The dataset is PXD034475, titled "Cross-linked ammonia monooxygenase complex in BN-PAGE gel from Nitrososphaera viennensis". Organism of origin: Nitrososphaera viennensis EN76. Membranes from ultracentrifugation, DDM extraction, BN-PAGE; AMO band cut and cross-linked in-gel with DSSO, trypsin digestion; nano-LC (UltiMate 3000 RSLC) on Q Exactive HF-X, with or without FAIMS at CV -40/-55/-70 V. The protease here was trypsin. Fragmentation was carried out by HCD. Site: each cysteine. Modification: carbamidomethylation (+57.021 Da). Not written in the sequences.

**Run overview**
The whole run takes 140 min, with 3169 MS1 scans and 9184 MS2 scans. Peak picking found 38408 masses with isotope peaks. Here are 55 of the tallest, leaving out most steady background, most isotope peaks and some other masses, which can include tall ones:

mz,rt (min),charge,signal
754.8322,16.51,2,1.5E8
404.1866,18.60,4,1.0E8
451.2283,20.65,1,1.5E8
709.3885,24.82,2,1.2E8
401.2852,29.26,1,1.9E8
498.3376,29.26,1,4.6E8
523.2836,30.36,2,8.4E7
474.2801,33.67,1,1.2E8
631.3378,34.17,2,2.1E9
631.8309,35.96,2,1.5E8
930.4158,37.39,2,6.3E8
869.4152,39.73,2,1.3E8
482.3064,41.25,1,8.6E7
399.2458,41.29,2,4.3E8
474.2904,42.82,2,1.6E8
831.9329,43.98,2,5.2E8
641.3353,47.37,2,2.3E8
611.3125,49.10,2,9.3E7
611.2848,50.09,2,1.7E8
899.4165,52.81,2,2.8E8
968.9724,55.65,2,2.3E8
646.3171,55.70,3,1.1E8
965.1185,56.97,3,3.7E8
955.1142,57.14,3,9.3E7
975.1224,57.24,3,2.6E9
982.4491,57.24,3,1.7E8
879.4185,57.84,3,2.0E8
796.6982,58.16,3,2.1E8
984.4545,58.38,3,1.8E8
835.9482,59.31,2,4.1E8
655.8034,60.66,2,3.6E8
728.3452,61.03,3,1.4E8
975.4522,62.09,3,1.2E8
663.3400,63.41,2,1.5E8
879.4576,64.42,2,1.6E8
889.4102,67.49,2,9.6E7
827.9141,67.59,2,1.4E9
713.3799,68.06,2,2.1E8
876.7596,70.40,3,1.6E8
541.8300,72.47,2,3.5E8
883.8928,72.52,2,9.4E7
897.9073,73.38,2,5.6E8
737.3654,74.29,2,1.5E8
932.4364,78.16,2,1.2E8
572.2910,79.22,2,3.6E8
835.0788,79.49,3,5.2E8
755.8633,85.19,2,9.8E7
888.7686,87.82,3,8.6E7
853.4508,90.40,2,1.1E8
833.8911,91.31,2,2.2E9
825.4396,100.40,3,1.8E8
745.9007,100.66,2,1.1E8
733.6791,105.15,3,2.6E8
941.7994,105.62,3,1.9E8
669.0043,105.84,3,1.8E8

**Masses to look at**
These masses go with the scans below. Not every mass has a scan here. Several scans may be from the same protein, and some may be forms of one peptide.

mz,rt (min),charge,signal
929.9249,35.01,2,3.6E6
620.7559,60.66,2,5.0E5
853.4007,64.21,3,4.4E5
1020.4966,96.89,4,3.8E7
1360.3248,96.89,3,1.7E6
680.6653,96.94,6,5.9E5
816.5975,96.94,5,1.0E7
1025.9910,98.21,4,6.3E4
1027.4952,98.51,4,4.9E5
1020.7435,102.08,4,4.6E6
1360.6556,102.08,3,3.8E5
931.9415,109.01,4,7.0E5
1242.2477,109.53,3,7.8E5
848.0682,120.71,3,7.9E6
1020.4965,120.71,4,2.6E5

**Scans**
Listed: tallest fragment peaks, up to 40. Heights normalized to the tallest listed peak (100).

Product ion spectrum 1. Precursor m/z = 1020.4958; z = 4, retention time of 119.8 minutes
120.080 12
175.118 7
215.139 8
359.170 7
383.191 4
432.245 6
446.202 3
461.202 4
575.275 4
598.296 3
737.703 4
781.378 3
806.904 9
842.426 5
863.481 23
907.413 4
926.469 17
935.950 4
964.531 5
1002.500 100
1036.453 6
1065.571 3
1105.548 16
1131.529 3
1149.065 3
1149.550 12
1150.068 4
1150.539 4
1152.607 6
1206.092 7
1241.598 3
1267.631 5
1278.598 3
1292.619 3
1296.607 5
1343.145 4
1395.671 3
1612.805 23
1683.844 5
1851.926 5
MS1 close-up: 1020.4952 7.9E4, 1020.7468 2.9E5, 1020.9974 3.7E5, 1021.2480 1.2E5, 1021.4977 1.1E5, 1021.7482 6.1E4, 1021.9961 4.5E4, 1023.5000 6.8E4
Annotation:
y1: 175.118
y8: 863.481
y8 2+: 432.245
y9: 964.531
y10: 1065.571
y11: 1152.607
y12: 1267.631
y15: 1612.805
y15 2+: 806.904
y16: 1683.844
y16 2+: 842.426
y18: 1851.926
y18 2+: 926.469
y21 2+: 1105.548
y22 2+: 1149.065
y23 2+: 1206.092
y24 2+: 1241.598
b9: 907.413
b10: 1036.453
b11: 1149.550
b12: 1296.607
b13: 1395.671
b4-H2O: 383.191
b11-H2O: 1131.529
b12-H2O: 1278.598
a2: 215.139
int. PFN: 359.170
int. NSPF: 446.202
int. PTFD: 461.202
int. PFNPAA: 598.296
Imm-F: 120.080
Ranked matches:
1) EIGTSSGQFELFVTTANSPFNPAAPTFDSTTPANAHVVR 99%
From: Uncharacterized protein (NVIE_016740, A0A060HS03)

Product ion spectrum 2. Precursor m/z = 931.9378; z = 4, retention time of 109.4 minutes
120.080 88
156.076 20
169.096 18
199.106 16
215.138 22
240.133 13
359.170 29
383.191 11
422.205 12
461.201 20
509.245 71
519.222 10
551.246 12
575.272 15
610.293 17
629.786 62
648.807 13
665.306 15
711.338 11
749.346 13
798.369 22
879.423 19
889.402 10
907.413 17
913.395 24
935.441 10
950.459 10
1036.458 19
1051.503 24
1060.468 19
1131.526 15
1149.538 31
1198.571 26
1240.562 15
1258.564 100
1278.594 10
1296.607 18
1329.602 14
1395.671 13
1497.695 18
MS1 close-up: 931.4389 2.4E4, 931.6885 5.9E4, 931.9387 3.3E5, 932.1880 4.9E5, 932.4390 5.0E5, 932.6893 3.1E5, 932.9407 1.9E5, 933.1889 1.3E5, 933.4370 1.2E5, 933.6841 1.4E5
Against scan 1, the neutral mass is about 354.23 Da lighter. Recurring here: scan 1's b9, b10, b11, b12 and b13. Moved by the same mass: that scan's y8 to 509.245 (y5 here), y9 to 610.293 (y6 here), y10 to 711.338 (y7 here), y11 to 798.369 (y8 here), y12 to 913.395 (y9 here).
Annotation:
y1: 156.076
y5: 509.245
y6: 610.293
y7: 711.338
y8: 798.369
y9: 913.395
y10: 1060.468
y12: 1258.564
y12 2+: 629.786
y13: 1329.602
y13 2+: 665.306
y15: 1497.695
y15 2+: 749.346
b9: 907.413
b10: 1036.458
b11: 1149.538
b12: 1296.607
b13: 1395.671
y12-H2O: 1240.562
b4-H2O: 383.191
b9-H2O: 889.402
b11-H2O: 1131.526
b12-H2O: 1278.594
a2: 215.138
a9: 879.423
int. PA: 169.096
int. PT: 199.106
int. PAA: 240.133
int. PFN: 359.170
int. PTFD: 461.201
Imm-F: 120.080
Ranked matches:
1) EIGTSSGQFELFVTTANSPFNPAAPTFDSTTPANAH 90%
From: Uncharacterized protein (NVIE_016740, A0A060HS03)

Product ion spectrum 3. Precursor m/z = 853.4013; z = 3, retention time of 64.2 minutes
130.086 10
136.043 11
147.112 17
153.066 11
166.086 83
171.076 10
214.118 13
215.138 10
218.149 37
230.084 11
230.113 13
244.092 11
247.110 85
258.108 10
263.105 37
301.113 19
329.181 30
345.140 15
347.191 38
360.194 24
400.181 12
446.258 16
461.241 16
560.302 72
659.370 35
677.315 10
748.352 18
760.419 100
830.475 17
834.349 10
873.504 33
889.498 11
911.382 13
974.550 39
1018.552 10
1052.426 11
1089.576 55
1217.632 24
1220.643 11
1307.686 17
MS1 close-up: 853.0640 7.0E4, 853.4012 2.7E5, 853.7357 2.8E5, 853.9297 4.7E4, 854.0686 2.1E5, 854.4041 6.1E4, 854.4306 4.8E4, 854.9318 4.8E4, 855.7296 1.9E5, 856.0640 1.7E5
Annotation:
y1: 147.112
y2: 218.149
y3: 347.191
y4: 446.258
y5: 560.302
y6: 659.370
y7: 760.419
y8: 873.504
y9: 974.550
y10: 1089.576
y11: 1217.632
b2: 247.110
b3: 360.194
b4: 461.241
b6: 677.315
b7: 748.352
b8: 911.382
y1-NH3: 130.086
y3-H2O: 329.181
int. VN: 214.118
int. IT: 215.138
int. TQ: 230.113
int. QD: 244.092
int. TQD: 345.140
Ranked matches:
1) VM[Oxidation]ITDTAM[Dioxidation]QGGSTQDTITVNVEAK 90%
From: Uncharacterized protein (NVIE_016740, A0A060HS03)

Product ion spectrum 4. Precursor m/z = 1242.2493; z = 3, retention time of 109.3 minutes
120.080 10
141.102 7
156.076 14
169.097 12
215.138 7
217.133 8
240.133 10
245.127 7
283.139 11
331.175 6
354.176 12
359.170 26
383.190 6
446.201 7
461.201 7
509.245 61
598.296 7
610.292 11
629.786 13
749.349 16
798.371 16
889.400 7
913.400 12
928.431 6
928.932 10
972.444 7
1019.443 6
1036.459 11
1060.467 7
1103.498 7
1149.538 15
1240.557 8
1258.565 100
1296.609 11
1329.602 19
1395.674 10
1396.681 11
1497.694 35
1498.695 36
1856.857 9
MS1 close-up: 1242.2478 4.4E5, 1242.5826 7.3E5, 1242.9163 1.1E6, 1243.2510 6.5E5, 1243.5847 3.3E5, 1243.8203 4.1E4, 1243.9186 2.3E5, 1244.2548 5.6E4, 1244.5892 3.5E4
The same neutral mass as scan 2, at another charge and at about the same time. Shared peaks include that scan's y8, y9, y10, y12, y12 2+, y13, y15 and y15 2+.
Annotation:
y1: 156.076
y5: 509.245
y6: 610.292
y8: 798.371
y9: 913.400
y10: 1060.467
y12: 1258.565
y12 2+: 629.786
y13: 1329.602
y15: 1497.694
y15 2+: 749.349
y18 2+: 928.431
b10: 1036.459
b11: 1149.538
b12: 1296.609
b13: 1395.674
y12-H2O: 1240.557
b4-H2O: 383.190
b9-H2O: 889.400
a2: 215.138
int. PA-CO: 141.102
int. PA: 169.097
int. PF-CO: 217.133
int. PAA: 240.133
int. PF: 245.127
int. NPA: 283.139
int. NPAA: 354.176
int. PFN: 359.170
int. NSPF: 446.201
int. PTFD: 461.201
int. PFNPAA: 598.296
Imm-F: 120.080
y18 2+ 13C: 928.932
b13 13C: 1396.681
y15 13C: 1498.695
Ranked matches:
1) EIGTSSGQFELFVTTANSPFNPAAPTFDSTTPANAH 90%
From: Uncharacterized protein (NVIE_016740, A0A060HS03)

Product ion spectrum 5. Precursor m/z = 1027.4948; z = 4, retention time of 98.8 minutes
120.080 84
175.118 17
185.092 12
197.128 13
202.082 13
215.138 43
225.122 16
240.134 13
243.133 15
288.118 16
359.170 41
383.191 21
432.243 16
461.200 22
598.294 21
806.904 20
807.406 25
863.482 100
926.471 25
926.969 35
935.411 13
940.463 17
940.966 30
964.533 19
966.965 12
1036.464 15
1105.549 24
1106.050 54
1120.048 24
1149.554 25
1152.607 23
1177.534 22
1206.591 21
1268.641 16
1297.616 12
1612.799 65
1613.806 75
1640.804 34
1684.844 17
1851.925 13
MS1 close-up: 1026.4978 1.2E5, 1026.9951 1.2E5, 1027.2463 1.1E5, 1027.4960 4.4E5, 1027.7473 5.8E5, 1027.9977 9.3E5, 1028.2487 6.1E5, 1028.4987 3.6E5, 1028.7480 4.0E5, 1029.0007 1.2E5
Annotation:
y1: 175.118
y8: 863.482
y8 2+: 432.243
y9: 964.533
y11: 1152.607
y15: 1612.799
y15 2+: 806.904
y18: 1851.925
y18 2+: 926.471
y21 2+: 1105.549
y37 4+: 966.965
b2: 243.133
b9: 935.411
b11: 1177.534
b2-H2O: 225.122
b4-H2O: 383.191
a2: 215.138
int. SP: 185.092
int. NS: 202.082
int. PAA: 240.134
int. PFN: 359.170
int. PTFD: 461.200
int. PFNPAA: 598.294
Imm-F: 120.080
y15 2+ 13C: 807.406
y18 2+ 13C: 926.969
y21 2+ 13C: 1106.050
y15 13C: 1613.806
Ranked matches:
1) EIGTS[Formyl]SGQFELFVTTANSPFNPAAPTFDSTTPANAHVVR 15%
2) EIGTSS[Formyl]GQFELFVTTANSPFNPAAPTFDSTTPANAHVVR 15%
From: Uncharacterized protein (NVIE_016740, A0A060HS03), if the peptide is right

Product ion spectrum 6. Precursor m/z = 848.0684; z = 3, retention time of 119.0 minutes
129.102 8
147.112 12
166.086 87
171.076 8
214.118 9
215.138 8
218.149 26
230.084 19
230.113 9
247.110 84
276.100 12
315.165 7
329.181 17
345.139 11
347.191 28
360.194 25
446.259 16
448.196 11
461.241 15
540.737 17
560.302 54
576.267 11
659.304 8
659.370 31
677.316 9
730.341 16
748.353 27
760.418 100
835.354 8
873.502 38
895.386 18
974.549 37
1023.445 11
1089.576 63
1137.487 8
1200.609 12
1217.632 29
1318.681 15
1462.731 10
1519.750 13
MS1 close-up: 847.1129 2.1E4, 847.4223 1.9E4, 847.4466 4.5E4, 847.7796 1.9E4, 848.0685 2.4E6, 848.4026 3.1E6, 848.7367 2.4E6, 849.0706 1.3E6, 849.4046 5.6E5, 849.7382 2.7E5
Compared with scan 3, the neutral mass is about 16.00 Da lighter. The peaks in common include scan 3's y4, y5, y6, y7, y8, y9, y10 and y11. Moved by the same mass: that scan's b8 to 895.386.
Annotation:
y1: 147.112
y2: 218.149
y3: 347.191
y4: 446.259
y5: 560.302
y6: 659.370
y7: 760.418
y8: 873.502
y9: 974.549
y10: 1089.576
y11: 1217.632
y12: 1318.681
y14: 1462.731
y15: 1519.750
b2: 247.110
b3: 360.194
b4: 461.241
b5: 576.267
b6: 677.316
b7: 748.353
b8: 895.386
b9: 1023.445
b11: 1137.487
y1-H2O: 129.102
y3-H2O: 329.181
y11-NH3: 1200.609
b6-H2O: 659.304
b7-H2O: 730.341
int. VN: 214.118
int. IT: 215.138
int. TQ: 230.113
int. M[Oxidation]Q: 276.100
int. TVN: 315.165
int. TQD: 345.139
Ranked matches:
1) VM[Oxidation]ITDTAM[Oxidation]QGGSTQDTITVNVEAK 99%
From: Uncharacterized protein (NVIE_016740, A0A060HS03)

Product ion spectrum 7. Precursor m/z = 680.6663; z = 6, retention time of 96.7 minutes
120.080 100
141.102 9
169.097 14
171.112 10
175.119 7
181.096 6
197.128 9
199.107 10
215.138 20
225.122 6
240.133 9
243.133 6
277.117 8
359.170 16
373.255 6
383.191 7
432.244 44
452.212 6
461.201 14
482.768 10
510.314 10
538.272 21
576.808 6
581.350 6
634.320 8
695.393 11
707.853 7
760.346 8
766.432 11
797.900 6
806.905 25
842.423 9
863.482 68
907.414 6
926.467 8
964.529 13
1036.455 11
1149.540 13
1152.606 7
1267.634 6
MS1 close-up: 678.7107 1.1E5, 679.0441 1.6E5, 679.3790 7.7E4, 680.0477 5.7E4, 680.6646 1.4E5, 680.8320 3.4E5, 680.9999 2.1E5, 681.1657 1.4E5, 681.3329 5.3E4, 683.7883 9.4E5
The same neutral mass as scan 1, in a different charge state, but 23 min earlier. The peaks in common include scan 1's y8, y8 2+, y9, y11, y12, y15 2+, y16 2+ and y18 2+.
Annotation:
y1: 175.119
y3: 373.255
y4: 510.314
y5: 581.350
y6: 695.393
y7: 766.432
y8: 863.482
y8 2+: 432.244
y9: 964.529
y9 2+: 482.768
y11: 1152.606
y11 2+: 576.808
y12: 1267.634
y12 2+: 634.320
y13 2+: 707.853
y15 2+: 806.905
y15 3+: 538.272
y16 2+: 842.423
y18 2+: 926.467
b2: 243.133
b8: 760.346
b9: 907.414
b10: 1036.455
b11: 1149.540
y15-H2O 2+: 797.900
b2-H2O: 225.122
b4-H2O: 383.191
a2: 215.138
int. PA-CO: 141.102
int. PA: 169.097
int. IG: 171.112
int. PT-H2O: 181.096
int. PT: 199.107
int. PAA: 240.133
int. FE: 277.117
int. PFN: 359.170
int. PTFD: 461.201
Imm-F: 120.080
Ranked matches:
1) EIGTSSGQFELFVTTANSPFNPAAPTFDSTTPANAHVVR 99%
From: Uncharacterized protein (NVIE_016740, A0A060HS03)

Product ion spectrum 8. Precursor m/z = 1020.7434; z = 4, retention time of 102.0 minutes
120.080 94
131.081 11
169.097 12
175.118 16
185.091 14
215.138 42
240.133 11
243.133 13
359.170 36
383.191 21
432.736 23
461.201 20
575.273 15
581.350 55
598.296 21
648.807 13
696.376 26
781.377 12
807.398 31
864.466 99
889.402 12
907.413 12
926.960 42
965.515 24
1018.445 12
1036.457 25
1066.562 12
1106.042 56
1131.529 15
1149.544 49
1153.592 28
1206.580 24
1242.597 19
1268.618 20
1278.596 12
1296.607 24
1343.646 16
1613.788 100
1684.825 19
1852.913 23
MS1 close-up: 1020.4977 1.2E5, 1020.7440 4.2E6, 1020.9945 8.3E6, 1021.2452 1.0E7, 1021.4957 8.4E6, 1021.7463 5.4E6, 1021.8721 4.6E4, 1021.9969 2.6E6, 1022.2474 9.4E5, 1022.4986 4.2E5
Compared with scan 7, the neutral mass is about 0.99 Da heavier. Recurring here: scan 7's b2, b9, b10, b11, y1 and y5. Shifted by that mass, divided by the ion's charge: scan 7's y6 to 696.376, y8 to 864.466, y8 2+ to 432.736, y9 to 965.515, y11 to 1153.592.
Annotation:
y1: 175.118
y5: 581.350
y6: 696.376
y8: 864.466
y8 2+: 432.736
y9: 965.515
y10: 1066.562
y11: 1153.592
y12: 1268.618
y15: 1613.788
y15 2+: 807.398
y16: 1684.825
y18: 1852.913
y18 2+: 926.960
y21 2+: 1106.042
y23 2+: 1206.580
b2: 243.133
b9: 907.413
b10: 1036.457
b11: 1149.544
b12: 1296.607
b4-H2O: 383.191
b9-H2O: 889.402
b10-H2O: 1018.445
b11-H2O: 1131.529
b12-H2O: 1278.596
a2: 215.138
int. PA: 169.097
int. SP: 185.091
int. PAA: 240.133
int. PFN: 359.170
int. PTFD: 461.201
int. PFNPAA: 598.296
Imm-F: 120.080
Ranked matches:
1) EIGTSSGQFELFVTTANSPFNPAAPTFDSTTPAN[Deamidated]AHVVR 98%
From: Uncharacterized protein (NVIE_016740, A0A060HS03)

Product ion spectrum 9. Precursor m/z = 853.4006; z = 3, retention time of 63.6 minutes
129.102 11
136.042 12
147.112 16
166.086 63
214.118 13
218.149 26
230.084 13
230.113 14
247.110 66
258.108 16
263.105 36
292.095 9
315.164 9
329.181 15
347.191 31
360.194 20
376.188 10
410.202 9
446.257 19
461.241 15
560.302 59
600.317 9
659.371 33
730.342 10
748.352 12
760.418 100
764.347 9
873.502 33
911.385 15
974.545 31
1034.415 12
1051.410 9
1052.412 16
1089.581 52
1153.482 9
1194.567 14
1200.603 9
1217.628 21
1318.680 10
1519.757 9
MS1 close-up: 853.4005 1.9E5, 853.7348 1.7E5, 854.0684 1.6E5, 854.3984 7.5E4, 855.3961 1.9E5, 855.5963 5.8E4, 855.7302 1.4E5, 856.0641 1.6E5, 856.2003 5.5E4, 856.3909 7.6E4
The same precursor as scan 3. Shared peaks include scan 3's y4, y5, y6, y7, y8, y9, y10 and y11.
Annotation:
y1: 147.112
y2: 218.149
y3: 347.191
y4: 446.257
y5: 560.302
y6: 659.371
y7: 760.418
y8: 873.502
y9: 974.545
y10: 1089.581
y11: 1217.628
y12: 1318.680
y15: 1519.757
b2: 247.110
b3: 360.194
b4: 461.241
b7: 748.352
b8: 911.385
b11: 1153.482
y1-H2O: 129.102
y3-H2O: 329.181
y11-NH3: 1200.603
y11-H2O 2+: 600.317
b7-H2O: 730.342
int. VN: 214.118
int. TQ: 230.113
int. M[Dioxidation]Q: 292.095
int. TVN: 315.164
Ranked matches:
1) VM[Oxidation]ITDTAM[Dioxidation]QGGSTQDTITVNVEAK 90%
From: Uncharacterized protein (NVIE_016740, A0A060HS03)

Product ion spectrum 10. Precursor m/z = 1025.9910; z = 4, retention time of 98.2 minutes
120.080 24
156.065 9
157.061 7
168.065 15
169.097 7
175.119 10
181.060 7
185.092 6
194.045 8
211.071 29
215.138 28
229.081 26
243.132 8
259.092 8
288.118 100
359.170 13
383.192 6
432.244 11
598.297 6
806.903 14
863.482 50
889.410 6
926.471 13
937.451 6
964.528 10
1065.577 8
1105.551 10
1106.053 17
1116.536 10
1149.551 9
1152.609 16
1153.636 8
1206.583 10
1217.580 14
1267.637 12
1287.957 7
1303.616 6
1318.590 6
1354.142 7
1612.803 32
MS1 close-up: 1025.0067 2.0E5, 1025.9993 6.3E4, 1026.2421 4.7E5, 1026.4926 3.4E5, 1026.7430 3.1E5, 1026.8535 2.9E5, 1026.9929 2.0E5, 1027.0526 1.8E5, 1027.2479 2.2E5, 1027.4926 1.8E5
Annotation:
y1: 175.119
y8: 863.482
y8 2+: 432.244
y9: 964.528
y10: 1065.577
y11: 1152.609
y12: 1267.637
y15: 1612.803
y15 2+: 806.903
y18 2+: 926.471
y21 2+: 1105.551
b2: 243.132
b12: 1318.590
b4-H2O: 383.192
b9-H2O: 889.410
a2: 215.138
int. PA: 169.097
int. SP: 185.092
int. PFN: 359.170
int. PFNPAA: 598.297
Imm-F: 120.080
y21 2+ 13C: 1106.053
Ranked matches:
1) EIGTSSGQFELFVTTANSPFNPAAPTFDSTTPANAHVVR, carrying a sodium ion in place of a proton (+21.982 Da) at an undetermined site 40%
From: Uncharacterized protein (NVIE_016740, A0A060HS03), if the peptide is right

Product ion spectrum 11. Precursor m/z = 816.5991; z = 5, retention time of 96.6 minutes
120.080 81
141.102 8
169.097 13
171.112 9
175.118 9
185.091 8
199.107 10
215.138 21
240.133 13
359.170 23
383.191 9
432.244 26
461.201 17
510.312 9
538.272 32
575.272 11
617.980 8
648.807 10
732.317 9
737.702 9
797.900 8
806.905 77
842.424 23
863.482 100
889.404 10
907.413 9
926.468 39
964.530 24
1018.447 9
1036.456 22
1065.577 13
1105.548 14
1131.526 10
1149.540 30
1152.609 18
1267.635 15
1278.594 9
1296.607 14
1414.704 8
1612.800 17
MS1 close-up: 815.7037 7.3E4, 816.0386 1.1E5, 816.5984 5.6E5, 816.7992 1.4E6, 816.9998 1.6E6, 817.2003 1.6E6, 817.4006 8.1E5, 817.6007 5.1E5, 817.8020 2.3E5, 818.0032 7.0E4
The same neutral mass as scan 7, at another charge and at about the same time. Recurring here: that scan's y8 2+, y9, y11, y12, y15 2+, y15 3+, y16 2+ and y18 2+.
Annotation:
y1: 175.118
y4: 510.312
y8: 863.482
y8 2+: 432.244
y9: 964.530
y10: 1065.577
y11: 1152.609
y12: 1267.635
y13: 1414.704
y15: 1612.800
y15 2+: 806.905
y15 3+: 538.272
y16 2+: 842.424
y18 2+: 926.468
y18 3+: 617.980
y21 2+: 1105.548
b9: 907.413
b10: 1036.456
b11: 1149.540
b12: 1296.607
y15-H2O 2+: 797.900
b4-H2O: 383.191
b9-H2O: 889.404
b10-H2O: 1018.447
b11-H2O: 1131.526
b12-H2O: 1278.594
a2: 215.138
int. PA-CO: 141.102
int. PA: 169.097
int. IG: 171.112
int. SP: 185.091
int. PT: 199.107
int. PAA: 240.133
int. PFN: 359.170
int. PTFD: 461.201
Imm-F: 120.080
Ranked matches:
1) EIGTSSGQFELFVTTANSPFNPAAPTFDSTTPANAHVVR 90%
From: Uncharacterized protein (NVIE_016740, A0A060HS03)

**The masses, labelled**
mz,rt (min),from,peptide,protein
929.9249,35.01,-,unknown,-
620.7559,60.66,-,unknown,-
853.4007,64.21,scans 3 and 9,VM[Oxidation]ITDTAM[Dioxidation]QGGSTQDTITVNVEAK,Uncharacterized protein (A0A060HS03)
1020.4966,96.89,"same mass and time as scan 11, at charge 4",EIGTSSGQFELFVTTANSPFNPAAPTFDSTTPANAHVVR,Uncharacterized protein (A0A060HS03)
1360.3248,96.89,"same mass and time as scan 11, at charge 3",EIGTSSGQFELFVTTANSPFNPAAPTFDSTTPANAHVVR,Uncharacterized protein (A0A060HS03)
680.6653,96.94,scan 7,EIGTSSGQFELFVTTANSPFNPAAPTFDSTTPANAHVVR,Uncharacterized protein (A0A060HS03)
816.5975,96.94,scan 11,EIGTSSGQFELFVTTANSPFNPAAPTFDSTTPANAHVVR,Uncharacterized protein (A0A060HS03)
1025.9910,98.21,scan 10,EIGTSSGQFELFVTTANSPFNPAAPTFDSTTPANAHVVR with a sodium ion in place of a proton (+21.982 Da); the site is not settled (only a guess),"Uncharacterized protein (A0A060HS03), if the peptide is right"
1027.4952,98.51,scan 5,EIGTS[Formyl]SGQFELFVTTANSPFNPAAPTFDSTTPANAHVVR (only a guess),"Uncharacterized protein (A0A060HS03), if the peptide is right"
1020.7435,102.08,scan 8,EIGTSSGQFELFVTTANSPFNPAAPTFDSTTPAN[Deamidated]AHVVR,Uncharacterized protein (A0A060HS03)
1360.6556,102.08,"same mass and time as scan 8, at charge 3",EIGTSSGQFELFVTTANSPFNPAAPTFDSTTPAN[Deamidated]AHVVR,Uncharacterized protein (A0A060HS03)
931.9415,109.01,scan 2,EIGTSSGQFELFVTTANSPFNPAAPTFDSTTPANAH,Uncharacterized protein (A0A060HS03)
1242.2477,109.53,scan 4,EIGTSSGQFELFVTTANSPFNPAAPTFDSTTPANAH,Uncharacterized protein (A0A060HS03)
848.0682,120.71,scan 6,VM[Oxidation]ITDTAM[Oxidation]QGGSTQDTITVNVEAK,Uncharacterized protein (A0A060HS03)
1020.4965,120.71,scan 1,EIGTSSGQFELFVTTANSPFNPAAPTFDSTTPANAHVVR,Uncharacterized protein (A0A060HS03)

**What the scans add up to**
- Scans 1, 2, 3, 4, 6, 7, 8, 9 and 11: 3 peptides of Uncharacterized protein (NVIE_016740, A0A060HS03). These scans cover residues 64-87 and 102-140 of its 1202 residues. Scans 5 and 10 may belong here too.